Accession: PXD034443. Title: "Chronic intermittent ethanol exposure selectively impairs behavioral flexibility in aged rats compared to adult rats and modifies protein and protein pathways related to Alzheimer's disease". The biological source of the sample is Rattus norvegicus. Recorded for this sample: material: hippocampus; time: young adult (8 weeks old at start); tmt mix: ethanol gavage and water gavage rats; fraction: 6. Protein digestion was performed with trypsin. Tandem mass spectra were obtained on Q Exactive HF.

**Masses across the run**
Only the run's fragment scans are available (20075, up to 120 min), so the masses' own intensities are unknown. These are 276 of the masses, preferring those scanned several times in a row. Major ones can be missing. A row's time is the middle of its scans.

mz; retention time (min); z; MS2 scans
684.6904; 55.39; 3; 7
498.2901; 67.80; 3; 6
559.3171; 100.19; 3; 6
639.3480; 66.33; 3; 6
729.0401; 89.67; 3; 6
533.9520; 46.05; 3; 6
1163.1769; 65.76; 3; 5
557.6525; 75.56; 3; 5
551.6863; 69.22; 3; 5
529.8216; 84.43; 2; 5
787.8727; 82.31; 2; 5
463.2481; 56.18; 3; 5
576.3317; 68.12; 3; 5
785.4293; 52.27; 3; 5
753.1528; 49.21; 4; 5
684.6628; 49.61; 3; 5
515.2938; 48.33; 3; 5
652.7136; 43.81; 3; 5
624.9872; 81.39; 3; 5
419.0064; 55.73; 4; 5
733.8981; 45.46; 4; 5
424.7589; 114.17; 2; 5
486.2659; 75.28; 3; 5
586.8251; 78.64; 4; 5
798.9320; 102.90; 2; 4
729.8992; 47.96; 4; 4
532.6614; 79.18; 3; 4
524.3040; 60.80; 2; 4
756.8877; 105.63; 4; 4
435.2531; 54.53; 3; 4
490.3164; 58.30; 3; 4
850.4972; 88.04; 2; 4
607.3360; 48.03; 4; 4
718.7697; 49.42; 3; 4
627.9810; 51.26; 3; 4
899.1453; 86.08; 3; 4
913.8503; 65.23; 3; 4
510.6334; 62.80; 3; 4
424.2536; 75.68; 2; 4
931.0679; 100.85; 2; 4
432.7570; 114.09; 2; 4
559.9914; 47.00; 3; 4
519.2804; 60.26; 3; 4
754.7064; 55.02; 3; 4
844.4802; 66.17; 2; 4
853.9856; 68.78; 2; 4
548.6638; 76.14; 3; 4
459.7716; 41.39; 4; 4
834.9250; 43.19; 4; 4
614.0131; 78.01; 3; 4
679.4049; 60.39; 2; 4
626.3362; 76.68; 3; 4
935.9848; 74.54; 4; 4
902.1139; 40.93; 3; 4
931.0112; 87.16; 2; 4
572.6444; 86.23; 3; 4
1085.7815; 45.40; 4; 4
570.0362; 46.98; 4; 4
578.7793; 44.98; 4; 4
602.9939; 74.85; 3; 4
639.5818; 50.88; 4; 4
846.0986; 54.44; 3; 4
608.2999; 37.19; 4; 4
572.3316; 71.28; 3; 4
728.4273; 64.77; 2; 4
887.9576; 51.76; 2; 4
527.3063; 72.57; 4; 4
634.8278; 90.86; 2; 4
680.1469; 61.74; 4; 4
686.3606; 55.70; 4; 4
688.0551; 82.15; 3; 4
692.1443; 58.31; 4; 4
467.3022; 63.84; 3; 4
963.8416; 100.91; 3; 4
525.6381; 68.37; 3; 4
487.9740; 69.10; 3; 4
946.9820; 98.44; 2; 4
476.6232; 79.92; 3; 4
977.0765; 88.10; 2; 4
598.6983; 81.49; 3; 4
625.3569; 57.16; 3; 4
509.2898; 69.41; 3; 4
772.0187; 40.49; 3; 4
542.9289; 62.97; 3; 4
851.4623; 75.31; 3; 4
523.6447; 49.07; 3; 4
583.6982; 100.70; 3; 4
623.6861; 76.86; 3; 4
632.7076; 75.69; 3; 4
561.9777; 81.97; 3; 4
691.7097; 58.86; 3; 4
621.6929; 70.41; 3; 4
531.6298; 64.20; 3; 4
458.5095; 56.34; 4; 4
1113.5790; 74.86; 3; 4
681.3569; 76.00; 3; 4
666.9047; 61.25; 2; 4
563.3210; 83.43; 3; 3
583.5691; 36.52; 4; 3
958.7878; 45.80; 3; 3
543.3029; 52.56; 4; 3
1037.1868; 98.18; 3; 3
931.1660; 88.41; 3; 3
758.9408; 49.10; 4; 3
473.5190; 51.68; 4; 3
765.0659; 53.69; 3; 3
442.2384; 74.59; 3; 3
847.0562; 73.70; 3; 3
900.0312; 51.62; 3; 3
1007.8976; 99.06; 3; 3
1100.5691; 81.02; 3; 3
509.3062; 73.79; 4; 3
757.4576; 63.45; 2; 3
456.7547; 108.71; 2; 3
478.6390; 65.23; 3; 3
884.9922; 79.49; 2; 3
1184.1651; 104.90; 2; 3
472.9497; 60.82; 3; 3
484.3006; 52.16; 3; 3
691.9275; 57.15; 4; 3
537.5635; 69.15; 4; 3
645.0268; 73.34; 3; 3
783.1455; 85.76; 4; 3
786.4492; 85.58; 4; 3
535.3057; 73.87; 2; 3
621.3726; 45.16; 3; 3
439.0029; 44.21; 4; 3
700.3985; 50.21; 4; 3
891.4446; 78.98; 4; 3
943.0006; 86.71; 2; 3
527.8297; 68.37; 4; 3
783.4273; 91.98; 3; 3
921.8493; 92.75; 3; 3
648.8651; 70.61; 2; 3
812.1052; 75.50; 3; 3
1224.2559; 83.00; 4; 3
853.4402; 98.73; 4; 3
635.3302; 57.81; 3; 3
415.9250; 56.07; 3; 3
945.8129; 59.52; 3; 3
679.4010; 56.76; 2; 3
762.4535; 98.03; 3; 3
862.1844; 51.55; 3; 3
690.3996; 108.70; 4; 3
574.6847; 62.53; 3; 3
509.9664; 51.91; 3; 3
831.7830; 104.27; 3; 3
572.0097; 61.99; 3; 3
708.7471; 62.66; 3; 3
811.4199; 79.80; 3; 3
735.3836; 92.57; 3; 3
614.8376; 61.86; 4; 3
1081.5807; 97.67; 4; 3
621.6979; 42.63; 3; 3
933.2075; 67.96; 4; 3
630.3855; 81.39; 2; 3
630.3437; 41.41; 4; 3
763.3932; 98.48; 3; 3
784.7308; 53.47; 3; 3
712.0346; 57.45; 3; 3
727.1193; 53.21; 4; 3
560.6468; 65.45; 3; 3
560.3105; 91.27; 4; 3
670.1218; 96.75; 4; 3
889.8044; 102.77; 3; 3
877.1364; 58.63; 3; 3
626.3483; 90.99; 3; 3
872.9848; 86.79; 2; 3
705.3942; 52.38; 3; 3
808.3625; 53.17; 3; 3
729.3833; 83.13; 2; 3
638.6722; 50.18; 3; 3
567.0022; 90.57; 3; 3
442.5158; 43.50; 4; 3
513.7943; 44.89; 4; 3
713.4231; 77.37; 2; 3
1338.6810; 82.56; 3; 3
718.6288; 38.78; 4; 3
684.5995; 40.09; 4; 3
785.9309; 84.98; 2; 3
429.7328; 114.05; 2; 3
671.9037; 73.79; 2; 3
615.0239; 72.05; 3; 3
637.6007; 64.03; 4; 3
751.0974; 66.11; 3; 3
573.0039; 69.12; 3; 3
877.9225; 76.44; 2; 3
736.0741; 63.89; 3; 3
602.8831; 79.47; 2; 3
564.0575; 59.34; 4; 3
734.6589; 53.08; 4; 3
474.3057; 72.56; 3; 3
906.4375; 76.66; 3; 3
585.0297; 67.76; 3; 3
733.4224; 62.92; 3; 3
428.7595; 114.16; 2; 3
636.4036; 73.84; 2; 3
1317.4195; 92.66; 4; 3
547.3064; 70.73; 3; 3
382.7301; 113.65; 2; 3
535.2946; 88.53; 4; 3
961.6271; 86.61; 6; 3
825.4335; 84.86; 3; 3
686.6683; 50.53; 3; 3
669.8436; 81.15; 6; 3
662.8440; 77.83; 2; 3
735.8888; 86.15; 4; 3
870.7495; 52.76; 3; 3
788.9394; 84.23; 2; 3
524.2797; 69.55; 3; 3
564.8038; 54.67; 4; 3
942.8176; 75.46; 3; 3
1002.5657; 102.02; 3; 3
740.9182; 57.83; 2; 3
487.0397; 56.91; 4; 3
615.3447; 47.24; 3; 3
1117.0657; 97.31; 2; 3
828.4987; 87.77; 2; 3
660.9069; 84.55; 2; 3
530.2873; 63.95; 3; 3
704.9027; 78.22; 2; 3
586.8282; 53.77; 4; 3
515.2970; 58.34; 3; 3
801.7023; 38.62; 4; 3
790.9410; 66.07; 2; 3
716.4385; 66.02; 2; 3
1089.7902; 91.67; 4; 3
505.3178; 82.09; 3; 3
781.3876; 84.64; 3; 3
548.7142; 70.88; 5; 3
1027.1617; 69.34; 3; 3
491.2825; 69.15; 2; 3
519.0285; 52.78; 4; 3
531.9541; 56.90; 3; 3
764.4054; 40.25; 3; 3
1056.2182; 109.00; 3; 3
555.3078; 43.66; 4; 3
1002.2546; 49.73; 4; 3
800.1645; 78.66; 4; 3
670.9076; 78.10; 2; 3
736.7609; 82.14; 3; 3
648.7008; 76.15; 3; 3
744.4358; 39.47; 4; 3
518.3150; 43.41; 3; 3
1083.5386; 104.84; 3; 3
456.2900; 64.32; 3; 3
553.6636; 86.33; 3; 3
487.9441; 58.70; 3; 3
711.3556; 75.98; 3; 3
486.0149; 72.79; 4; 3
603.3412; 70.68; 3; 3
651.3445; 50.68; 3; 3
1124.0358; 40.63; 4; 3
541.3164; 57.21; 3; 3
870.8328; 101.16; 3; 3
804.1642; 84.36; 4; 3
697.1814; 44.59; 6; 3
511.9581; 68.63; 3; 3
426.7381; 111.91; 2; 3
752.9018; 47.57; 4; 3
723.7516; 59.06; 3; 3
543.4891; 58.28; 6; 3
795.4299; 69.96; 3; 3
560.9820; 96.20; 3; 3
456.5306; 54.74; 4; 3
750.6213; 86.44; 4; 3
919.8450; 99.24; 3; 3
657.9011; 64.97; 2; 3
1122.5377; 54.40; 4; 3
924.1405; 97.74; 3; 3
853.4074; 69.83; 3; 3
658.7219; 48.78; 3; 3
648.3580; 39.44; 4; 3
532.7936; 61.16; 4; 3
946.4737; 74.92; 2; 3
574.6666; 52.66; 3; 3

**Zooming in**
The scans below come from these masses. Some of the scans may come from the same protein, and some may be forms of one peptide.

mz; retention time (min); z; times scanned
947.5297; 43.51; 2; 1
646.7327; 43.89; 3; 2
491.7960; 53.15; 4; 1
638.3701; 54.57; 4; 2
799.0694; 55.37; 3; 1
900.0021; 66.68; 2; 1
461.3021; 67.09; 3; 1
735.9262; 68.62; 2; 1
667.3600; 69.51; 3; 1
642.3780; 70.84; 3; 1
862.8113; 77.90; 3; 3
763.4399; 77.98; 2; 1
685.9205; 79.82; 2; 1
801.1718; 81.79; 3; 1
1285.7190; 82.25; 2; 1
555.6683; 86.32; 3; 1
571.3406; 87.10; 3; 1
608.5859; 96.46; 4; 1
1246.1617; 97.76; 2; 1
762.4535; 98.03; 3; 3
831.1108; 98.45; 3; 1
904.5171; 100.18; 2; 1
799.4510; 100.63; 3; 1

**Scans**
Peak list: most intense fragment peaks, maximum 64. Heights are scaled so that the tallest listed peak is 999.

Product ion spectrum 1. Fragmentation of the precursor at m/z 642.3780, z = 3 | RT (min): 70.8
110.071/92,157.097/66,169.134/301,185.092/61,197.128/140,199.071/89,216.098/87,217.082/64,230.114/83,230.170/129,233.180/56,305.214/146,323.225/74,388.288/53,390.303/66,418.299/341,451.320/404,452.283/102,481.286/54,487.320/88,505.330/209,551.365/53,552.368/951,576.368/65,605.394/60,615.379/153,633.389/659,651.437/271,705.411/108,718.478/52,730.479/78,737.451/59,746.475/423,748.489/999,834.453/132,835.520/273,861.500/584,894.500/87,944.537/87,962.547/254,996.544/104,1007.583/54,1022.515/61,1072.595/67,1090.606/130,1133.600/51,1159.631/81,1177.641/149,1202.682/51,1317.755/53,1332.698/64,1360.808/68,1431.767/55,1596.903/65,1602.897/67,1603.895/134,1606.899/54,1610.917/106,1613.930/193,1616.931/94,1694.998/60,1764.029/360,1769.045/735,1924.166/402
Top hit: [TMTpro]-ISQLDTQSPVTK[TMTpro]
P(correct): 99%
Protein: Pyridine nucleotide-disulfide oxidoreductase domain-containing protein 2 (Pyroxd2, Q68FT3)
Peak assignments: 451.320 is y(1) +K[TMTpro], 552.368 is y(2) +T, 651.437 is y(3) +V, 748.489 is y(4) +P, 835.520 is y(5) +S, 418.299 is b(1) +[TMTpro]-I, 505.330 is b(2) +S, 633.389 is b(3) +Q, 746.475 is b(4) +L, 861.500 is b(5) +D, 962.547 is b(6) +T, 1090.606 is b(7) +Q, 1177.641 is b(8) +S, 730.479 is y(4)-H2O, 487.320 is b(2)-H2O, 615.379 is b(3)-H2O, 944.537 is b(6)-H2O, 1072.595 is b(7)-H2O, 1159.631 is b(8)-H2O, 390.303 is a(1), 605.394 is a(3), 718.478 is a(4), 157.097 is int SP-CO, 169.134 is int PV-CO, 185.092 is int SP, 197.128 is int PV, 199.071 is int DT-H2O, 216.098 is int SQ, 217.082 is int DT, 230.114 is int TQ, 305.214 is cleaved tag

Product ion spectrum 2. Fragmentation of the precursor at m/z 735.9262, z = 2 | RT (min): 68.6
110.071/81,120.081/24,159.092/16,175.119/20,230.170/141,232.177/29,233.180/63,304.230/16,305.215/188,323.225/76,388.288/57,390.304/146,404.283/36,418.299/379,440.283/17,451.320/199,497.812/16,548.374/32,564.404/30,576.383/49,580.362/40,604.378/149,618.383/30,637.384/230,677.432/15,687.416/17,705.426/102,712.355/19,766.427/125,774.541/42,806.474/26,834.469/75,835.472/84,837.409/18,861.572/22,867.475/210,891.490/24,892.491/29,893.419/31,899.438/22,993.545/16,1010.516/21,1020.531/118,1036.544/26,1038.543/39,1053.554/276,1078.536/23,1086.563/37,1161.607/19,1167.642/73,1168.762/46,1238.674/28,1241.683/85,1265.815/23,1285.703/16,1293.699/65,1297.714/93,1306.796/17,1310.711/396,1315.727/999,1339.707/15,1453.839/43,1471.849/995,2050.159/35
Top hit: [TMTpro]-LWTEGEK[TMTpro]
P(correct): 99%
Protein: Teneurin-2 (Tenm2, Q9R1K2)
Peak assignments: 451.320 is y(1) +K[TMTpro], 580.362 is y(2) +E, 637.384 is y(3) +G, 766.427 is y(4) +E, 867.475 is y(5) +T, 1053.554 is y(6) +W, 418.299 is b(1) +[TMTpro]-L, 604.378 is b(2) +W, 705.426 is b(3) +T, 834.469 is b(4) +E, 891.490 is b(5) +G, 1020.531 is b(6) +E, 687.416 is b(3)-H2O, 390.304 is a(1), 576.383 is a(2), 677.432 is a(3), 806.474 is a(4), 159.092 is imm. W, 305.215 is cleaved tag

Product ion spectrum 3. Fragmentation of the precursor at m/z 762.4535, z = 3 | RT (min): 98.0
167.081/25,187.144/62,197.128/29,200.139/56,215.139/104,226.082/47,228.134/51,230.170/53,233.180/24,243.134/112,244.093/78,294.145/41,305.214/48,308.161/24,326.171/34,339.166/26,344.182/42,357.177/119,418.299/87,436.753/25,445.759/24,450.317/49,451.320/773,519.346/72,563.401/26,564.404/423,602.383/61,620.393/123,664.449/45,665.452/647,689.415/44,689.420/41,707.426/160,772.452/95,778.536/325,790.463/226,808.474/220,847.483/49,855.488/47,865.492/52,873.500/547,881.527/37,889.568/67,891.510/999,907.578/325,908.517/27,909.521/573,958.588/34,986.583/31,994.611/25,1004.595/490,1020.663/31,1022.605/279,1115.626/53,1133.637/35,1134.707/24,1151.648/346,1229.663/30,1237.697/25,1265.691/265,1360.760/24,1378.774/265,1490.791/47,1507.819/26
Top hit: [TMTpro]-LTTSTTIENIEITIK[TMTpro]
P(correct): 99%
Protein: Gamma-adducin (Add3, Q62847)
Peak assignments: 451.320 is y(1) +K[TMTpro], 564.404 is y(2) +I, 665.452 is y(3) +T, 778.536 is y(4) +I, 907.578 is y(5) +E, 1020.663 is y(6) +I, 1134.707 is y(7) +N, 418.299 is b(1) +[TMTpro]-L, 519.346 is b(2) +T, 620.393 is b(3) +T, 707.426 is b(4) +S, 808.474 is b(5) +T, 909.521 is b(6) +T, 1022.605 is b(7) +I, 1151.648 is b(8) +E, 1265.691 is b(9) +N, 1378.774 is b(10) +I, 1507.819 is b(11) +E, 889.568 is y(5)-H2O, 602.383 is b(3)-H2O, 689.415 is b(4)-H2O, 790.463 is b(5)-H2O, 891.510 is b(6)-H2O, 1004.595 is b(7)-H2O, 1133.637 is b(8)-H2O, 1360.760 is b(10)-H2O, 1490.791 is b(11)-NH3, 881.527 is a(6), 994.611 is a(7), 1237.697 is a(9), 187.144 is int TI-CO, 197.128 is int TI-H2O, 200.139 is int NI-CO, 215.139 is int TI, 226.082 is int EN-H2O, 228.134 is int NI, 243.134 is int IE, 244.093 is int EN, 326.171 is int TIE-H2O, 339.166 is int IEN-H2O, 344.182 is int TIE, 357.177 is int IEN, 305.214 is cleaved tag

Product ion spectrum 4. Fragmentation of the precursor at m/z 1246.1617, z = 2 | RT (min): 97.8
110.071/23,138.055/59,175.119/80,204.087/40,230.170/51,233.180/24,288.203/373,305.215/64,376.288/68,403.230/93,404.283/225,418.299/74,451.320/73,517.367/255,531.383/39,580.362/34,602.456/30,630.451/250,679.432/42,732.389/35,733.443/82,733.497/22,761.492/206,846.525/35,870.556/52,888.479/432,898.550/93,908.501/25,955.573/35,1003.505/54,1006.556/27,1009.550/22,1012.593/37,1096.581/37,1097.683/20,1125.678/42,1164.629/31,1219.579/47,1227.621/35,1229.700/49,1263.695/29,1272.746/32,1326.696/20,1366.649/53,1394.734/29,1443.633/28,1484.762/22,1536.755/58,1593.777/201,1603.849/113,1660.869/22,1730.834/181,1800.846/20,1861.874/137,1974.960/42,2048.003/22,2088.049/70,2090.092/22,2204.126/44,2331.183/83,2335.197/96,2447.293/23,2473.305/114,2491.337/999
Top hit: [TMTpro]-VLIMHGGLFSEDGVTLDDIR
P(correct): 99%
Protein: Serine/threonine-protein phosphatase 5 (Ppp5c, P53042)
Peak assignments: 175.119 is y(1) +R, 288.203 is y(2) +I, 403.230 is y(3) +D, 732.389 is y(6) +TLD, 888.479 is y(8) +GV, 1003.505 is y(9) +D, 1219.579 is y(11) +SE, 1366.649 is y(12) +F, 1536.755 is y(14) +GL, 1593.777 is y(15) +G, 1730.834 is y(16) +H, 1861.874 is y(17) +M, 1974.960 is y(18) +I, 2088.049 is y(19) +L, 404.283 is b(1) +[TMTpro]-V, 517.367 is b(2) +L, 630.451 is b(3) +I, 761.492 is b(4) +M, 898.550 is b(5) +H, 955.573 is b(6) +G, 1012.593 is b(7) +G, 1125.678 is b(8) +L, 1272.746 is b(9) +F, 1603.849 is b(12) +SED, 1660.869 is b(13) +G, 2204.126 is b(18), 376.288 is a(1), 602.456 is a(3), 733.497 is a(4), 870.556 is a(5), 1097.683 is a(8), 110.071 is imm. H, 305.215 is cleaved tag

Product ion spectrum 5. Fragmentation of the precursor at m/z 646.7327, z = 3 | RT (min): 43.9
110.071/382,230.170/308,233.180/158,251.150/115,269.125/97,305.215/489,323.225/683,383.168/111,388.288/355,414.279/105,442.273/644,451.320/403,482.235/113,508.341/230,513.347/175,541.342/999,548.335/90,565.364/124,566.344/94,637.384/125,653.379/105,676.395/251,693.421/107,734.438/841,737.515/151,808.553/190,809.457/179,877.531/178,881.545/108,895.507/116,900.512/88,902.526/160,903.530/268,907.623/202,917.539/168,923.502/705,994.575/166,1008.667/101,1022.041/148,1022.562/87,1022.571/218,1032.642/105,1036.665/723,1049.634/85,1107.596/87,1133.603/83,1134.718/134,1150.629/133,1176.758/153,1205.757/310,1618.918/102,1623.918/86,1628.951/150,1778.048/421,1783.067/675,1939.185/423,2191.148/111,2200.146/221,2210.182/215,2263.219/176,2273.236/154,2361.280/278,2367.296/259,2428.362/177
Top hit: [TMTpro]-K[TMTpro]AVEPAPEGK[TMTpro]
P(correct): 99%
Protein: Basement membrane-specific heparan sulfate proteoglycan core protein (Lama1, D4A409)
Peak assignments: 451.320 is y(1) +K[TMTpro], 508.341 is y(2) +G, 637.384 is y(3) +E, 734.438 is y(4) +P, 902.526 is y(6) +PA, 737.515 is b(1) +[TMTpro]-K[TMTpro], 808.553 is b(2) +A, 907.623 is b(3) +V, 1036.665 is b(4) +E, 1008.667 is a(4), 305.215 is cleaved tag

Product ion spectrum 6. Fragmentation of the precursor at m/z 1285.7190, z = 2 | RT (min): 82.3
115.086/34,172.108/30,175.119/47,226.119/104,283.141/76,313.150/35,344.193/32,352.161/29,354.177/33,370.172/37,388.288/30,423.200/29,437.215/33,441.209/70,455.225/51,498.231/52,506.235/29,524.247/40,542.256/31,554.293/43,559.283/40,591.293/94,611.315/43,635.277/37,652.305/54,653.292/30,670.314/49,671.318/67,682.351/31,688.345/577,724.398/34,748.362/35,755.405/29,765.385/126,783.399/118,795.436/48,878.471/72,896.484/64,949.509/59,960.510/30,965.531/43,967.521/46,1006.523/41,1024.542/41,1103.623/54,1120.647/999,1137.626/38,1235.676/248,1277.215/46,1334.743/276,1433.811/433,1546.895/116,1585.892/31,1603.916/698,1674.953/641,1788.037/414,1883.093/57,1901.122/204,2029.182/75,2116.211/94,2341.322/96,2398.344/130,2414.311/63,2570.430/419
Top hit: TAGPQSQLLAGIVVDK[TMTpro]PPSTMR
P(correct): 99%
Protein: Gamma-adducin (Add3, Q62847)
Peak assignments: 175.119 is y(1) +R, 591.293 is y(5), 688.345 is y(6) +P, 1120.647 is y(7) +K[TMTpro], 1235.676 is y(8) +D, 1334.743 is y(9) +V, 1433.811 is y(10) +V, 1546.895 is y(11) +I, 1603.916 is y(12) +G, 1674.953 is y(13) +A, 1788.037 is y(14) +L, 1901.122 is y(15) +L, 2029.182 is y(16) +Q, 2116.211 is y(17) +S, 2341.322 is y(19) +PQ, 2398.344 is y(20) +G, 455.225 is b(5), 542.256 is b(6) +S, 670.314 is b(7) +Q, 783.399 is b(8) +L, 896.484 is b(9) +L, 967.521 is b(10) +A, 1024.542 is b(11) +G, 1137.626 is b(12) +I, 1883.093 is b(16), 671.318 is y(6)-NH3, 1103.623 is y(7)-NH3, 1585.892 is y(12)-H2O, 437.215 is b(5)-H2O, 524.247 is b(6)-H2O, 652.305 is b(7)-H2O, 653.292 is b(7)-NH3, 765.385 is b(8)-H2O, 878.471 is b(9)-H2O, 949.509 is b(10)-H2O, 1006.523 is b(11)-H2O, 755.405 is a(8), 1277.215 is p-NH3^2, 2570.430 is p, 226.119 is int PQ, 283.141 is int GPQ, 313.150 is int PQS, 354.177 is int AGPQ, 370.172 is int GPQS, 441.209 is int PQSQ, 554.293 is int PQSQL

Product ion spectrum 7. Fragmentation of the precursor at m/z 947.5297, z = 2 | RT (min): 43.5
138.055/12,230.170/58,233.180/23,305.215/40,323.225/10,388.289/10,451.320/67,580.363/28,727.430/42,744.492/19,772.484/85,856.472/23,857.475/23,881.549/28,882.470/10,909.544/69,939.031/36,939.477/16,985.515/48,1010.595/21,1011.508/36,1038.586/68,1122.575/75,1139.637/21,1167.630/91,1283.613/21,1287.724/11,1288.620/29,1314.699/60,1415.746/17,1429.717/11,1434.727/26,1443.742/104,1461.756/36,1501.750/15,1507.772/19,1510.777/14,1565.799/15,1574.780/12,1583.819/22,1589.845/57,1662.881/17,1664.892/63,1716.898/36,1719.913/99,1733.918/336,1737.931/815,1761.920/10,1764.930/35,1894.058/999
Top hit: none found

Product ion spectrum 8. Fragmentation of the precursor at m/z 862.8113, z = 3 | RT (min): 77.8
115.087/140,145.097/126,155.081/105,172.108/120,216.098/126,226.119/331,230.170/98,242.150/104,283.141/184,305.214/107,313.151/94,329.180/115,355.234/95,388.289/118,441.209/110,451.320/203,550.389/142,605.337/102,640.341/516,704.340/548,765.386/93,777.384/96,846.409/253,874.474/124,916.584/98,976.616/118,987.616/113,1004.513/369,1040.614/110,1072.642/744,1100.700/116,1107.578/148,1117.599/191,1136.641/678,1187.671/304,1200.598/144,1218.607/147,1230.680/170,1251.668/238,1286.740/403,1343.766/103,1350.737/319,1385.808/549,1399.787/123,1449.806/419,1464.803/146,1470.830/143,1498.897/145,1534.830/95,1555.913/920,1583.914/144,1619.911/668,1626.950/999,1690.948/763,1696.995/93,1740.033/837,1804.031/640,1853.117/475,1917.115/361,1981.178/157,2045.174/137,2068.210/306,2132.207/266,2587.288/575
Relative to scan 6, the neutral mass is about 15.99 Da heavier. Shifted by that mass: scan 6's y(6) to 704.340, y(7) to 1136.641, y(8) to 1251.668, y(9) to 1350.737, y(10) to 1449.806.
Top hit: TAGPQSQLLAGIVVDK[TMTpro]PPSTM[Oxidation]R
P(correct): 85%
Also possible: TAGPQSQLLAGIVVDK[TMTpro]P[Oxidation]PSTMR, 5%; TAGPQSQLLAGIVVDK[TMTpro]PP[Oxidation]STMR, 5%
Localization is not certain.
Protein: Gamma-adducin (Add3, Q62847)
Peak assignments (first sequence): 704.340 is y(6), 1136.641 is y(7) +K[TMTpro], 1251.668 is y(8) +D, 1350.737 is y(9) +V, 1449.806 is y(10) +V, 1619.911 is y(12) +GI, 1690.948 is y(13) +A, 1804.031 is y(14) +L, 1917.115 is y(15) +L, 2045.174 is y(16) +Q, 2132.207 is y(17) +S, 640.341 is y(6)-CH4SO, 1072.642 is y(7)-CH4SO, 1187.671 is y(8)-CH4SO, 1286.740 is y(9)-CH4SO, 1385.808 is y(10)-CH4SO, 1498.897 is y(11)-CH4SO, 1555.913 is y(12)-CH4SO, 1626.950 is y(13)-CH4SO, 1740.033 is y(14)-CH4SO, 1853.117 is y(15)-CH4SO, 1981.178 is y(16)-CH4SO, 2068.210 is y(17)-CH4SO, 155.081 is b(2)-H2O, 765.386 is b(8)-H2O, 145.097 is a(2), 226.119 is int AGP, 242.150 is int LAG, 283.141 is int GPQ, 313.151 is int PQS, 329.180 is int SQL, 355.234 is int QLL, 441.209 is int PQSQ, 305.214 is cleaved tag

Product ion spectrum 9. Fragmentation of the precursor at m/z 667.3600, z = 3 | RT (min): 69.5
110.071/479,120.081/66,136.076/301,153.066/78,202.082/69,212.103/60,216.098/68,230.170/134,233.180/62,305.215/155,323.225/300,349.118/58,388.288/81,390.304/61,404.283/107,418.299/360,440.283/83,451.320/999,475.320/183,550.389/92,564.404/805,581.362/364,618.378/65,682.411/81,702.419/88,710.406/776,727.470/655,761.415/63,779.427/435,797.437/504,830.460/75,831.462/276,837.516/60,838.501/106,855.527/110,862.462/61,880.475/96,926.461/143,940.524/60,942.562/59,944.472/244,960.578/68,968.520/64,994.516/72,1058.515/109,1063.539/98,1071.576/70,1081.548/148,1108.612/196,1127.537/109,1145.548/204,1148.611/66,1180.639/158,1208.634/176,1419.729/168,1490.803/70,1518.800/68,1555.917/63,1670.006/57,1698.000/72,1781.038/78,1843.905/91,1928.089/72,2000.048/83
Top hit: [TMTpro]-LYESM[Oxidation]NSQYLK[TMTpro]
P(correct): 99%
Protein: Carboxypeptidase (Ctsa, A6JXC2)
Peak assignments: 451.320 is y(1) +K[TMTpro], 564.404 is y(2) +L, 727.470 is y(3) +Y, 855.527 is y(4) +Q, 942.562 is y(5) +S, 418.299 is b(1) +[TMTpro]-L, 581.362 is b(2) +Y, 710.406 is b(3) +E, 797.437 is b(4) +S, 944.472 is b(5) +M[Oxidation], 1058.515 is b(6) +N, 1145.548 is b(7) +S, 837.516 is y(4)-H2O, 838.501 is y(4)-NH3, 779.427 is b(4)-H2O, 880.475 is b(5)-CH4SO, 926.461 is b(5)-H2O, 994.516 is b(6)-CH4SO, 1081.548 is b(7)-CH4SO, 1127.537 is b(7)-H2O, 390.304 is a(1), 682.411 is a(3), 202.082 is int NS, 216.098 is int SQ, 349.118 is int SM[Oxidation]N, 136.076 is imm. Y, 305.215 is cleaved tag

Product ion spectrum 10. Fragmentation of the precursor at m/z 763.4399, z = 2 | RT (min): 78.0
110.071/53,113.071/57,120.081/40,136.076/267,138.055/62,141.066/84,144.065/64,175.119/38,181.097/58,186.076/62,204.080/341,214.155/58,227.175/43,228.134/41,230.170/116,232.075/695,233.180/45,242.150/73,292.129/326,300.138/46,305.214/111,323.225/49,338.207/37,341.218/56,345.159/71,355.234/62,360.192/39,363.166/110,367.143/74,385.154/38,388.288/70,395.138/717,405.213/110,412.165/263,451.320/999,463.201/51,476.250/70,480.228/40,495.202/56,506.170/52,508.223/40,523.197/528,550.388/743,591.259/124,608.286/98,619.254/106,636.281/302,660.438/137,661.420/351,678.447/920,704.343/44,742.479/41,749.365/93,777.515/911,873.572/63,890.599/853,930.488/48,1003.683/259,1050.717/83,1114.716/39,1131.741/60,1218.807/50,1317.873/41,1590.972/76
Top hit: C[Carbamidomethyl]AYQILVQVK[TMTpro]
P(correct): 99%
Protein: Serine/threonine-protein phosphatase 5 (Ppp5c, P53042)
Peak assignments: 451.320 is y(1) +K[TMTpro], 550.388 is y(2) +V, 678.447 is y(3) +Q, 777.515 is y(4) +V, 890.599 is y(5) +L, 1003.683 is y(6) +I, 1131.741 is y(7) +Q, 232.075 is b(2) +C[Carbamidomethyl]A, 395.138 is b(3) +Y, 523.197 is b(4) +Q, 636.281 is b(5) +I, 749.365 is b(6) +L, 660.438 is y(3)-H2O, 661.420 is y(3)-NH3, 873.572 is y(5)-NH3, 1114.716 is y(7)-NH3, 506.170 is b(4)-NH3, 619.254 is b(5)-NH3, 204.080 is a(2), 367.143 is a(3), 495.202 is a(4), 608.286 is a(5), 214.155 is int QI-CO, 227.175 is int IL, 228.134 is int VQ, 242.150 is int QI, 292.129 is int YQ, 341.218 is int LVQ, 355.234 is int QIL, 363.166 is int AYQ, 405.213 is int YQI, 476.250 is int AYQI, 136.076 is imm. Y, 305.214 is cleaved tag

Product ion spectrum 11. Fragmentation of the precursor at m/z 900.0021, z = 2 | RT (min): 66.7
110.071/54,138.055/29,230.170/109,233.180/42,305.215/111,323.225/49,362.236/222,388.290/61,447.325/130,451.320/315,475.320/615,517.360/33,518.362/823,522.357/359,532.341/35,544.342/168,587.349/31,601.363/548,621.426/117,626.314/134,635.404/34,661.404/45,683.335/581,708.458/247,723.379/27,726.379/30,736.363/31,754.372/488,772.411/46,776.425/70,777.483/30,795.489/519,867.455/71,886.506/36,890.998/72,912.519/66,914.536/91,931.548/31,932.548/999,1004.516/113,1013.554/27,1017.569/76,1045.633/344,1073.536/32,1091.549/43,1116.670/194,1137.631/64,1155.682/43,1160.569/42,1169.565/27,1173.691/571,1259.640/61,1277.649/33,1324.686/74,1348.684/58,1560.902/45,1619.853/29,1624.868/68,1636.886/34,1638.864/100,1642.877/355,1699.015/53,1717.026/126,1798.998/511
Top hit: [TMTpro]-GLC[Trioxidation]GAIHSSVAK[TMTpro]
P(correct): 90%
Protein: ATP synthase F(1) complex subunit gamma, mitochondrial (Atp5f1c, P35435)
Peak assignments: 451.320 is y(1) +K[TMTpro], 522.357 is y(2) +A, 621.426 is y(3) +V, 708.458 is y(4) +S, 795.489 is y(5) +S, 932.548 is y(6) +H, 1045.633 is y(7) +I, 1116.670 is y(8) +A, 1173.691 is y(9) +G, 587.349 is y(9)^2, 1324.686 is y(10) +C[Trioxidation], 362.236 is b(1) +[TMTpro]-G, 475.320 is b(2) +L, 626.314 is b(3) +C[Trioxidation], 683.335 is b(4) +G, 754.372 is b(5) +A, 867.455 is b(6) +I, 1004.516 is b(7) +H, 1091.549 is b(8) +S, 1277.649 is b(10) +SV, 1348.684 is b(11) +A, 777.483 is y(5)-H2O, 914.536 is y(6)-H2O, 1155.682 is y(9)-H2O, 736.363 is b(5)-H2O, 1073.536 is b(8)-H2O, 1160.569 is b(9)-H2O, 1259.640 is b(10)-H2O, 447.325 is a(2), 726.379 is a(5), 890.998 is p-H2O^2, 1798.998 is p, 110.071 is imm. H, 305.215 is cleaved tag

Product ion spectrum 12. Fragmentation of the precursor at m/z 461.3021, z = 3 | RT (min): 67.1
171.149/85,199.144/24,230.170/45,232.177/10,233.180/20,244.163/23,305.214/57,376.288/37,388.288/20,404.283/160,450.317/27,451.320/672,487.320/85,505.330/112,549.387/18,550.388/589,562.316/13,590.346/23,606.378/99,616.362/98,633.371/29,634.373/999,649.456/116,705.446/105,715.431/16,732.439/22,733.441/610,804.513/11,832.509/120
Top hit: [TMTpro]-VTEVVVK[TMTpro]
P(correct): 99%
Protein: Clusterin (Clu, P05371)
Peak assignments: 451.320 is y(1) +K[TMTpro], 550.388 is y(2) +V, 649.456 is y(3) +V, 404.283 is b(1) +[TMTpro]-V, 505.330 is b(2) +T, 634.373 is b(3) +E, 733.441 is b(4) +V, 832.509 is b(5) +V, 487.320 is b(2)-H2O, 616.362 is b(3)-H2O, 715.431 is b(4)-H2O, 376.288 is a(1), 606.378 is a(3), 705.446 is a(4), 804.513 is a(5), 171.149 is int VV-CO, 199.144 is int VV, 305.214 is cleaved tag

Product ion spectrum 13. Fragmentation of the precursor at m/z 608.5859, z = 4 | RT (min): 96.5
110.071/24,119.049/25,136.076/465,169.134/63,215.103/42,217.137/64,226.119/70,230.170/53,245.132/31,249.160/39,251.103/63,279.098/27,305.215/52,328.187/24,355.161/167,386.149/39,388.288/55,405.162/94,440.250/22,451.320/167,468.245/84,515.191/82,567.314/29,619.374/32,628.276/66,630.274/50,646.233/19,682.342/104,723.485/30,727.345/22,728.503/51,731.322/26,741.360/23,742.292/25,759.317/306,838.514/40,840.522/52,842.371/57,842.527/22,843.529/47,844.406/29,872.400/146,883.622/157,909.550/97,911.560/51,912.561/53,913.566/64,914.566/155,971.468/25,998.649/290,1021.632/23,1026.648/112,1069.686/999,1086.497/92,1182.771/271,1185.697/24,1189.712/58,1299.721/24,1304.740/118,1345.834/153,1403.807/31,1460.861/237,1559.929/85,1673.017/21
Top hit: LMC[Carbamidomethyl]PQEIVDYIADK[TMTpro]K[TMTpro]
P(correct): 99%
Protein: Acyl carrier protein (Ndufab1, A6I8V9)
Peak assignments: 451.320 is y(1) +K[TMTpro], 883.622 is y(2) +K[TMTpro], 998.649 is y(3) +D, 1069.686 is y(4) +A, 1182.771 is y(5) +I, 1345.834 is y(6) +Y, 1460.861 is y(7) +D, 1559.929 is y(8) +V, 1673.017 is y(9) +I, 245.132 is b(2) +LM, 405.162 is b(3) +C[Carbamidomethyl], 630.274 is b(5) +PQ, 759.317 is b(6) +E, 872.400 is b(7) +I, 971.468 is b(8) +V, 1086.497 is b(9) +D, 742.292 is b(6)-NH3, 217.137 is a(2), 731.322 is a(6), 844.406 is a(7), 215.103 is int VD, 226.119 is int PQ, 251.103 is int DY-CO, 279.098 is int DY, 328.187 is int IVD, 355.161 is int PQE, 386.149 is int C[Carbamidomethyl]PQ, 468.245 is int PQEI, 515.191 is int C[Carbamidomethyl]PQE, 567.314 is int PQEIV, 619.374 is int ADK[TMTpro], 682.342 is int PQEIVD, 136.076 is imm. Y, 305.215 is cleaved tag

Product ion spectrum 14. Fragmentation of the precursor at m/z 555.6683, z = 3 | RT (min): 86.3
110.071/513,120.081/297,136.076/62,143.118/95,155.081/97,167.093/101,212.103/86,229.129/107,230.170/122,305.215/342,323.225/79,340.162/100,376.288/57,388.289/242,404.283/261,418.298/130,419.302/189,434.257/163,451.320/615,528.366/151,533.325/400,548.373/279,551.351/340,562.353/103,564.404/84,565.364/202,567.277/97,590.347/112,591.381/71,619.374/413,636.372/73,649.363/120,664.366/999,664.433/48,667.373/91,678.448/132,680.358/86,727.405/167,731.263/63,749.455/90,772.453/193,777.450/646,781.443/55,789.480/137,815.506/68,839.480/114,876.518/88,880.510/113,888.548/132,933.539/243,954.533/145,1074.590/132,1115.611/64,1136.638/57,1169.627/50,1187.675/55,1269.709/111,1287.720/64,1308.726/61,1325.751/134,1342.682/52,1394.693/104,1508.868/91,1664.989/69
Top hit: [TMTpro]-EVMIVGIGE[Dehydrated]K[TMTpro]
P(correct): 90%
Protein: ATP synthase F(1) complex subunit gamma, mitochondrial (Atp5f1c, P35435)
Peak assignments: 451.320 is y(1) +K[TMTpro], 562.353 is y(2) +E[Dehydrated], 619.374 is y(3) +G, 789.480 is y(5) +GI, 888.548 is y(6) +V, 434.257 is b(1) +[TMTpro]-E, 533.325 is b(2) +V, 664.366 is b(3) +M, 777.450 is b(4) +I, 876.518 is b(5) +V, 933.539 is b(6) +G, 772.453 is y(5)-NH3, 636.372 is a(3), 749.455 is a(4), 1664.989 is p, 305.215 is cleaved tag

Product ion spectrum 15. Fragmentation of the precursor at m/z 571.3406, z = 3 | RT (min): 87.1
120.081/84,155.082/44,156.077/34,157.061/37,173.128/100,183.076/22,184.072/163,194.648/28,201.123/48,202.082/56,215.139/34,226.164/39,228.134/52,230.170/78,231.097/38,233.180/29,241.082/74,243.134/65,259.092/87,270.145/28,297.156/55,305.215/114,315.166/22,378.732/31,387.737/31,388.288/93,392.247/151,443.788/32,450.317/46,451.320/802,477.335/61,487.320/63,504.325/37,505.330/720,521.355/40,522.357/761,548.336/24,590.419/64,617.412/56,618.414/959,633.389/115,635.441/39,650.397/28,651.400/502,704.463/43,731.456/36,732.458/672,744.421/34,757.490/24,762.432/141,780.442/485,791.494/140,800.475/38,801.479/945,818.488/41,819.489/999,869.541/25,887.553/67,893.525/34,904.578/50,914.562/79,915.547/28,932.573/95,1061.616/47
Top hit: [TMTpro]-SLLNSLEEAK[TMTpro]
P(correct): 99%
Protein: Clusterin (Clu, P05371)
Peak assignments: 451.320 is y(1) +K[TMTpro], 226.164 is y(1)^2, 522.357 is y(2) +A, 651.400 is y(3) +E, 780.442 is y(4) +E, 893.525 is y(5) +L, 392.247 is b(1) +[TMTpro]-S, 505.330 is b(2) +L, 618.414 is b(3) +L, 732.458 is b(4) +N, 819.489 is b(5) +S, 932.573 is b(6) +L, 1061.616 is b(7) +E, 633.389 is y(3)-H2O, 762.432 is y(4)-H2O, 487.320 is b(2)-H2O, 801.479 is b(5)-H2O, 914.562 is b(6)-H2O, 915.547 is b(6)-NH3, 477.335 is a(2), 590.419 is a(3), 704.463 is a(4), 791.494 is a(5), 904.578 is a(6), 173.128 is int SL-CO, 184.072 is int NS-H2O, 201.123 is int SL, 202.082 is int NS, 215.139 is int LE-CO, 228.134 is int LN, 231.097 is int EE-CO, 241.082 is int EE-H2O, 243.134 is int LE, 259.092 is int EE, 297.156 is int LNS-H2O, 315.166 is int LNS, 305.215 is cleaved tag

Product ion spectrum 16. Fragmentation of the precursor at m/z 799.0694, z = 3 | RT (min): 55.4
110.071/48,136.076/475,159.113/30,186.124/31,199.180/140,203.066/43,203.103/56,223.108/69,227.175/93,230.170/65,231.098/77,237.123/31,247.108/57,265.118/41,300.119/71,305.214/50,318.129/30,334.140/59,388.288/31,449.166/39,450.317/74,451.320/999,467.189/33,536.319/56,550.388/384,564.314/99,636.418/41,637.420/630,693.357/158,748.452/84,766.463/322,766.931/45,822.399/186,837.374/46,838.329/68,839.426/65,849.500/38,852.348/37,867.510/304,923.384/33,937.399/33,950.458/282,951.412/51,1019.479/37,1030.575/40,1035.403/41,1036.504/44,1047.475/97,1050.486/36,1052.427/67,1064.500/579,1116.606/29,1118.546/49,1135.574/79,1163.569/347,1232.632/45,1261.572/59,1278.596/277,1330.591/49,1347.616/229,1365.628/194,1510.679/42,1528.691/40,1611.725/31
Top hit: LLEAHEEQNVDSYTESVK[TMTpro]
P(correct): 99%
Protein: Alpha-soluble NSF attachment protein (Napa, P54921)
Peak assignments: 451.320 is y(1) +K[TMTpro], 550.388 is y(2) +V, 637.420 is y(3) +S, 766.463 is y(4) +E, 867.510 is y(5) +T, 1030.575 is y(6) +Y, 1232.632 is y(8) +DS, 227.175 is b(2) +LL, 564.314 is b(5) +EAH, 693.357 is b(6) +E, 822.399 is b(7) +E, 950.458 is b(8) +Q, 1064.500 is b(9) +N, 1163.569 is b(10) +V, 1278.596 is b(11) +D, 1365.628 is b(12) +S, 1528.691 is b(13) +Y, 748.452 is y(4)-H2O, 849.500 is y(5)-H2O, 1047.475 is b(9)-NH3, 1261.572 is b(11)-NH3, 1347.616 is b(12)-H2O, 1510.679 is b(13)-H2O, 1611.725 is b(14)-H2O, 199.180 is a(2), 536.319 is a(5), 1036.504 is a(9), 1135.574 is a(10), 203.066 is int DS, 203.103 is int TE-CO, 231.098 is int TE, 237.123 is int YT-CO, 247.108 is int YT-H2O, 265.118 is int YT, 300.119 is int TES-H2O, 318.129 is int TES, 467.189 is int EAHE, 110.071 is imm. H, 136.076 is imm. Y, 305.214 is cleaved tag

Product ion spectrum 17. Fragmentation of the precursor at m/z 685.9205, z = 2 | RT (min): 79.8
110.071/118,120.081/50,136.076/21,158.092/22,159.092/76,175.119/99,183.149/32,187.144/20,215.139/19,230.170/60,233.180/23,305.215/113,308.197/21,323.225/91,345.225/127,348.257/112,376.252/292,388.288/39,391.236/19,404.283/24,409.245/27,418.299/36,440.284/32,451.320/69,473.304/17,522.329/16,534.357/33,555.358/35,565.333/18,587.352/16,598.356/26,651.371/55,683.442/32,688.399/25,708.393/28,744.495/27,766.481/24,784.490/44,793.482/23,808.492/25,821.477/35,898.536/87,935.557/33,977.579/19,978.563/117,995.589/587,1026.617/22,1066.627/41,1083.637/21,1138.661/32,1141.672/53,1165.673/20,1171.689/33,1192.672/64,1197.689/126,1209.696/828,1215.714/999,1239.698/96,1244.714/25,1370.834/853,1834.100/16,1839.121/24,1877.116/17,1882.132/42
Top hit: [TMTpro]-APPLTLEGIR
P(correct): 99%
Protein: Acyl carrier protein (Ndufab1, A6I8V9)
Peak assignments: 175.119 is y(1) +R, 345.225 is y(3) +GI, 587.352 is y(5) +LE, 688.399 is y(6) +T, 898.536 is y(8) +PL, 995.589 is y(9) +P, 376.252 is b(1) +[TMTpro]-A, 473.304 is b(2) +P, 683.442 is b(4) +PL, 784.490 is b(5) +T, 1026.617 is b(7) +LE, 1083.637 is b(8) +G, 158.092 is y(1)-NH3, 977.579 is y(9)-H2O, 978.563 is y(9)-NH3, 766.481 is b(5)-H2O, 348.257 is a(1), 1370.834 is p, 308.197 is int PPL, 409.245 is int PPLT, 522.329 is int PPLTL, 651.371 is int PPLTLE, 305.215 is cleaved tag

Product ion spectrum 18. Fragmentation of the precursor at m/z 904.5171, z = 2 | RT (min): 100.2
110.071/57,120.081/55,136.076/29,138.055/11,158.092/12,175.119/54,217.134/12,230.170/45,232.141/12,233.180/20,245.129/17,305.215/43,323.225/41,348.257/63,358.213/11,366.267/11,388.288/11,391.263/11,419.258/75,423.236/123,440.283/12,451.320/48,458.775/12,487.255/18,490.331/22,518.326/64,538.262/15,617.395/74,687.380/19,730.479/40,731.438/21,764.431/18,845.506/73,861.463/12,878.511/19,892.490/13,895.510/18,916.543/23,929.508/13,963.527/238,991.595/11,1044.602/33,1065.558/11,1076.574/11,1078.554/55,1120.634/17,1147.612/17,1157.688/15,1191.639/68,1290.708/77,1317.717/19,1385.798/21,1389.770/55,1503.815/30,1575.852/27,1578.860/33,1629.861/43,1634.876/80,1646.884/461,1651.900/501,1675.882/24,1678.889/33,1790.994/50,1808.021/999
Top hit: [TMTpro]-NVVIDAQLLDFTR
P(correct): 99%
Protein: Basement membrane-specific heparan sulfate proteoglycan core protein (Lama1, D4A409)
Peak assignments: 175.119 is y(1) +R, 423.236 is y(3) +FT, 538.262 is y(4) +D, 764.431 is y(6) +LL, 892.490 is y(7) +Q, 963.527 is y(8) +A, 1078.554 is y(9) +D, 1191.639 is y(10) +I, 1290.708 is y(11) +V, 1389.770 is y(12) +V, 419.258 is b(1) +[TMTpro]-N, 518.326 is b(2) +V, 617.395 is b(3) +V, 730.479 is b(4) +I, 845.506 is b(5) +D, 916.543 is b(6) +A, 1044.602 is b(7) +Q, 1157.688 is b(8) +L, 1385.798 is b(10) +LD, 158.092 is y(1)-NH3, 391.263 is a(1), 490.331 is a(2), 895.510 is p-H2O^2, 1808.021 is p, 120.081 is imm. F, 305.215 is cleaved tag

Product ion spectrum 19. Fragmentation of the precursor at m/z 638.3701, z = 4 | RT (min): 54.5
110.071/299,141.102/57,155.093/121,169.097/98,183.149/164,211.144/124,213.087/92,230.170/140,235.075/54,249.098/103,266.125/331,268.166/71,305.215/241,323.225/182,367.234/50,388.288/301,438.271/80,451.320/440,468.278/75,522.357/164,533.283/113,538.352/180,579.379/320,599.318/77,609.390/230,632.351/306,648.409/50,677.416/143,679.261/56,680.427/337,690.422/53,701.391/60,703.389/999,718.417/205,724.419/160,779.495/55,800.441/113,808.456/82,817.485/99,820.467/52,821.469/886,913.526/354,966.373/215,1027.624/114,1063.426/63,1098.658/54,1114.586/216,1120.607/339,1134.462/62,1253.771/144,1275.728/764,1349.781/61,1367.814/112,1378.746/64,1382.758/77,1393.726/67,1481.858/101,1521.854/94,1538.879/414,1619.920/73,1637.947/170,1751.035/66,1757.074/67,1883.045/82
Top hit: HQPLGVAPLVGNNK[TMTpro]PDASK[TMTpro]
P(correct): 99%
Protein: MIA SH3 domain ER export factor 3 (Mia3, A0ABK0LMS4)
Peak assignments: 451.320 is y(1) +K[TMTpro], 538.352 is y(2) +S, 609.390 is y(3) +A, 724.419 is y(4) +D, 821.469 is y(5) +P, 1253.771 is y(6) +K[TMTpro], 1367.814 is y(7) +N, 1481.858 is y(8) +N, 1538.879 is y(9) +G, 1637.947 is y(10) +V, 1751.035 is y(11) +L, 266.125 is b(2) +HQ, 533.283 is b(5) +PLG, 632.351 is b(6) +V, 703.389 is b(7) +A, 800.441 is b(8) +P, 913.526 is b(9) +L, 1521.854 is y(9)-NH3, 249.098 is b(2)-NH3, 1275.728 is p^2, 141.102 is int AP-CO, 169.097 is int AP, 183.149 is int PL-CO, 211.144 is int PL, 213.087 is int PD, 268.166 is int PLG, 367.234 is int PLGV, 438.271 is int PLGVA, 718.417 is int GNNK[TMTpro], 110.071 is imm. H, 305.215 is cleaved tag

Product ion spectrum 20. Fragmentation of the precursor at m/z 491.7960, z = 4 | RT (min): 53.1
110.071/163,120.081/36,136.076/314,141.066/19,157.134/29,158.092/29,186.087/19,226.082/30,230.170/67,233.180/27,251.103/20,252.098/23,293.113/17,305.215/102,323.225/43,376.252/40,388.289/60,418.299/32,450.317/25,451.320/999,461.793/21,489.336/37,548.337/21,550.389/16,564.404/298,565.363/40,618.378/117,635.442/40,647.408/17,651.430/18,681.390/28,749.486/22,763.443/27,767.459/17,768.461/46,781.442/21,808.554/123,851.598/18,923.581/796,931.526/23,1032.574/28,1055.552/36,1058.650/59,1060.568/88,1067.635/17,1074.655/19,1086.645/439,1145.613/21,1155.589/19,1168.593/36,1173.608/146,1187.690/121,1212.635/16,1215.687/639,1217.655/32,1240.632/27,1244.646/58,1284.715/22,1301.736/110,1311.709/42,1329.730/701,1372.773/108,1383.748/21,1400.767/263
Top hit: [TMTpro]-AK[TMTpro]DYENAIK[TMTpro]
P(correct): 99%
Protein: Serine/threonine-protein phosphatase 5 (Ppp5c, P53042)
Peak assignments: 451.320 is y(1) +K[TMTpro], 564.404 is y(2) +I, 635.442 is y(3) +A, 749.486 is y(4) +N, 376.252 is b(1) +[TMTpro]-A, 808.554 is b(2) +K[TMTpro], 923.581 is b(3) +D, 1086.645 is b(4) +Y, 1215.687 is b(5) +E, 1329.730 is b(6) +N, 1400.767 is b(7) +A, 1311.709 is b(6)-H2O, 1383.748 is b(7)-NH3, 1058.650 is a(4), 1187.690 is a(5), 1301.736 is a(6), 1372.773 is a(7), 158.092 is int NA-CO, 186.087 is int NA, 293.113 is int YE, 548.337 is int K[TMTpro]D, 136.076 is imm. Y, 305.215 is cleaved tag

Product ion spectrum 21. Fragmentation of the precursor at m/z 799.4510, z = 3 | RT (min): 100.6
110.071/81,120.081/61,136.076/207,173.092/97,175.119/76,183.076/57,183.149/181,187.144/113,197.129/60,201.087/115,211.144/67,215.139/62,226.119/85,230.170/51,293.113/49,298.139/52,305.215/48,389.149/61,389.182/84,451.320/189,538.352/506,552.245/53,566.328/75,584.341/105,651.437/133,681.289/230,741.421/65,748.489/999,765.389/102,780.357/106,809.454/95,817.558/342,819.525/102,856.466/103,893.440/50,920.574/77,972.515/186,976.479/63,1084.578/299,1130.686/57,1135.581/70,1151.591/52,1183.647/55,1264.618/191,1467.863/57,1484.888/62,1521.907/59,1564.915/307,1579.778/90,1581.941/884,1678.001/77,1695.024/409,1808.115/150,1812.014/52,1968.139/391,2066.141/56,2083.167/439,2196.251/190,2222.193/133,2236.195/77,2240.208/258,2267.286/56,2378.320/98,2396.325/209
Top hit: TLGAQLPQYYEVLTAPISK[TMTpro]
P(correct): 99%
Protein: Pyridine nucleotide-disulfide oxidoreductase domain-containing protein 2 (Pyroxd2, Q68FT3)
Peak assignments: 451.320 is y(1) +K[TMTpro], 538.352 is y(2) +S, 651.437 is y(3) +I, 748.489 is y(4) +P, 819.525 is y(5) +A, 920.574 is y(6) +T, 215.139 is b(2) +TL, 584.341 is b(6), 809.454 is b(8) +PQ, 972.515 is b(9) +Y, 1135.581 is b(10) +Y, 1264.618 is b(11) +E, 197.129 is b(2)-H2O, 566.328 is b(6)-H2O, 187.144 is a(2), 389.182 is int PQY, 552.245 is int PQYY, 681.289 is int PQYYE, 780.357 is int PQYYEV, 136.076 is imm. Y, 305.215 is cleaved tag

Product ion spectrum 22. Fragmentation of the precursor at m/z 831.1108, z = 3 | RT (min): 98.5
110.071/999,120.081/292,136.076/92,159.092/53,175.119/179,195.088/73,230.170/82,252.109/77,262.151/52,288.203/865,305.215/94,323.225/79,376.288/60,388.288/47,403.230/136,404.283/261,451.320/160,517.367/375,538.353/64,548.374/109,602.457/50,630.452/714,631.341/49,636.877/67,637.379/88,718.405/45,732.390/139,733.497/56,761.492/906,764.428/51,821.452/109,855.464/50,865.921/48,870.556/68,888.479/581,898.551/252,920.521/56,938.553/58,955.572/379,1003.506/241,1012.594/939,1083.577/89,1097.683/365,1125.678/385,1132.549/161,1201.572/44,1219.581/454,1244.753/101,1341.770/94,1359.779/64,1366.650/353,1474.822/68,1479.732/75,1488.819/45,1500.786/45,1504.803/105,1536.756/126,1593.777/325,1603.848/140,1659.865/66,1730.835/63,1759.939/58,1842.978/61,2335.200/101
The same neutral mass as scan 4, in a different charge state. Shared peaks include scan 4's y(6), y(8), y(9), y(11), y(12), y(14), y(15) and y(16).
Top hit: [TMTpro]-VLIMHGGLFSEDGVTLDDIR
P(correct): 99%
Protein: Serine/threonine-protein phosphatase 5 (Ppp5c, P53042)
Peak assignments: 175.119 is y(1) +R, 288.203 is y(2) +I, 403.230 is y(3) +D, 631.341 is y(5) +LD, 732.390 is y(6) +T, 888.479 is y(8) +GV, 1003.506 is y(9) +D, 1132.549 is y(10) +E, 1219.581 is y(11) +S, 1366.650 is y(12) +F, 1479.732 is y(13) +L, 1536.756 is y(14) +G, 1593.777 is y(15) +G, 1730.835 is y(16) +H, 865.921 is y(16)^2, 404.283 is b(1) +[TMTpro]-V, 517.367 is b(2) +L, 630.452 is b(3) +I, 761.492 is b(4) +M, 898.551 is b(5) +H, 955.572 is b(6) +G, 1012.594 is b(7) +G, 1125.678 is b(8) +L, 636.877 is b(9)^2 +F, 1359.779 is b(10) +S, 1488.819 is b(11) +E, 1603.848 is b(12) +D, 1759.939 is b(14) +GV, 1201.572 is y(11)-H2O, 1341.770 is b(10)-H2O, 1842.978 is b(15)-H2O, 376.288 is a(1), 602.457 is a(3), 733.497 is a(4), 870.556 is a(5), 1097.683 is a(8), 195.088 is int HG, 252.109 is int HGG, 110.071 is imm. H, 120.081 is imm. F, 305.215 is cleaved tag, 637.379 is b(9)^2 iso1

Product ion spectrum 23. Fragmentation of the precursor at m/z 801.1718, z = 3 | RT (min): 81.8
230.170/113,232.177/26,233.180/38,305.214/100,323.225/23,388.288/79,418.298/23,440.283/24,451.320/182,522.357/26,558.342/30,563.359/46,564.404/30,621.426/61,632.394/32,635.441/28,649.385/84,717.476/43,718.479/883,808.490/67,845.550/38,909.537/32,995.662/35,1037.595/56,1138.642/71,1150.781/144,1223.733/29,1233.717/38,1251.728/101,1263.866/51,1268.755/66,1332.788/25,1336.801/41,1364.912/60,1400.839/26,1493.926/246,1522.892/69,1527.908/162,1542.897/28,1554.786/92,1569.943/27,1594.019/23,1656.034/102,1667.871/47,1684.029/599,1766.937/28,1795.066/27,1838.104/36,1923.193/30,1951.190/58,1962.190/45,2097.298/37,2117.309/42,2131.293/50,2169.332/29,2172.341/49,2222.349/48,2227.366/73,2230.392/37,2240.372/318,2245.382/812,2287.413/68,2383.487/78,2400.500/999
Top hit: not identified

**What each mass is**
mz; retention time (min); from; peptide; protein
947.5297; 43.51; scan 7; unassigned; -
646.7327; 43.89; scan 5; [TMTpro]-K[TMTpro]AVEPAPEGK[TMTpro]; Lama1
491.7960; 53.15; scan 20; [TMTpro]-AK[TMTpro]DYENAIK[TMTpro]; Ppp5c
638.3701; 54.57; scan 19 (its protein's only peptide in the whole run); HQPLGVAPLVGNNK[TMTpro]PDASK[TMTpro]; Mia3 (rests on one peptide)
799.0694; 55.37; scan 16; LLEAHEEQNVDSYTESVK[TMTpro]; Napa
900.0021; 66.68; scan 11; [TMTpro]-GLC[Trioxidation]GAIHSSVAK[TMTpro]; Atp5f1c
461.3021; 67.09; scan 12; [TMTpro]-VTEVVVK[TMTpro]; Clu
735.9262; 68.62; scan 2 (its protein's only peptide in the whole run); [TMTpro]-LWTEGEK[TMTpro]; Tenm2 (rests on one peptide)
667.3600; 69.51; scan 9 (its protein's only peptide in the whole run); [TMTpro]-LYESM[Oxidation]NSQYLK[TMTpro]; Ctsa (rests on one peptide)
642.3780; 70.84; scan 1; [TMTpro]-ISQLDTQSPVTK[TMTpro]; Pyroxd2
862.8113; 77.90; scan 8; TAGPQSQLLAGIVVDK[TMTpro]PPSTM[Oxidation]R (site uncertain); Add3
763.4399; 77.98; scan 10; C[Carbamidomethyl]AYQILVQVK[TMTpro]; Ppp5c
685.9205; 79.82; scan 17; [TMTpro]-APPLTLEGIR; Ndufab1
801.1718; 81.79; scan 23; unassigned; -
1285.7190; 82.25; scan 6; TAGPQSQLLAGIVVDK[TMTpro]PPSTMR; Add3
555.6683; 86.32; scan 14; [TMTpro]-EVMIVGIGE[Dehydrated]K[TMTpro]; Atp5f1c
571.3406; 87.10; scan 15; [TMTpro]-SLLNSLEEAK[TMTpro]; Clu
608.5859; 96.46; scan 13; LMC[Carbamidomethyl]PQEIVDYIADK[TMTpro]K[TMTpro]; Ndufab1
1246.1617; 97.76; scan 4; [TMTpro]-VLIMHGGLFSEDGVTLDDIR; Ppp5c
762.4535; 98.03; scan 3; [TMTpro]-LTTSTTIENIEITIK[TMTpro]; Add3
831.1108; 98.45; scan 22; [TMTpro]-VLIMHGGLFSEDGVTLDDIR; Ppp5c
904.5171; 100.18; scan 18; [TMTpro]-NVVIDAQLLDFTR; Lama1
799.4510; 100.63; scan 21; TLGAQLPQYYEVLTAPISK[TMTpro]; Pyroxd2

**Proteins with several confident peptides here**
- Scans 1 and 21: 2 peptides of Pyridine nucleotide-disulfide oxidoreductase domain-containing protein 2 (Pyroxd2, Q68FT3). These scans cover residues 211-229 and 365-376 of its 581 residues.
- Scans 3, 6 and 8: 2 peptides of Gamma-adducin (Add3, Q62847). These scans cover residues 518-539 and 648-662 of its 705 residues.
- Scans 4, 10, 20 and 22: 3 peptides of Serine/threonine-protein phosphatase 5 (Ppp5c, P53042). These scans cover residues 41-49, 208-217 and 348-367 of its 499 residues.
- Scans 5 and 18: 2 peptides of Basement membrane-specific heparan sulfate proteoglycan core protein (Lama1, D4A409). These scans cover residues 1352-1361 and 2655-2667 of its 3083 residues.
- Scans 11 and 14: 2 peptides of ATP synthase F(1) complex subunit gamma, mitochondrial (Atp5f1c, P35435). These scans cover residues 76-87 and 102-111 of its 273 residues.
- Scans 12 and 15: 2 peptides of Clusterin (Clu, P05371). These scans cover residues 68-77 and 400-406 of its 447 residues.
- Scans 13 and 17: 2 peptides of Acyl carrier protein (Ndufab1, A6I8V9). These scans cover residues 71-80 and 138-152 of its 156 residues.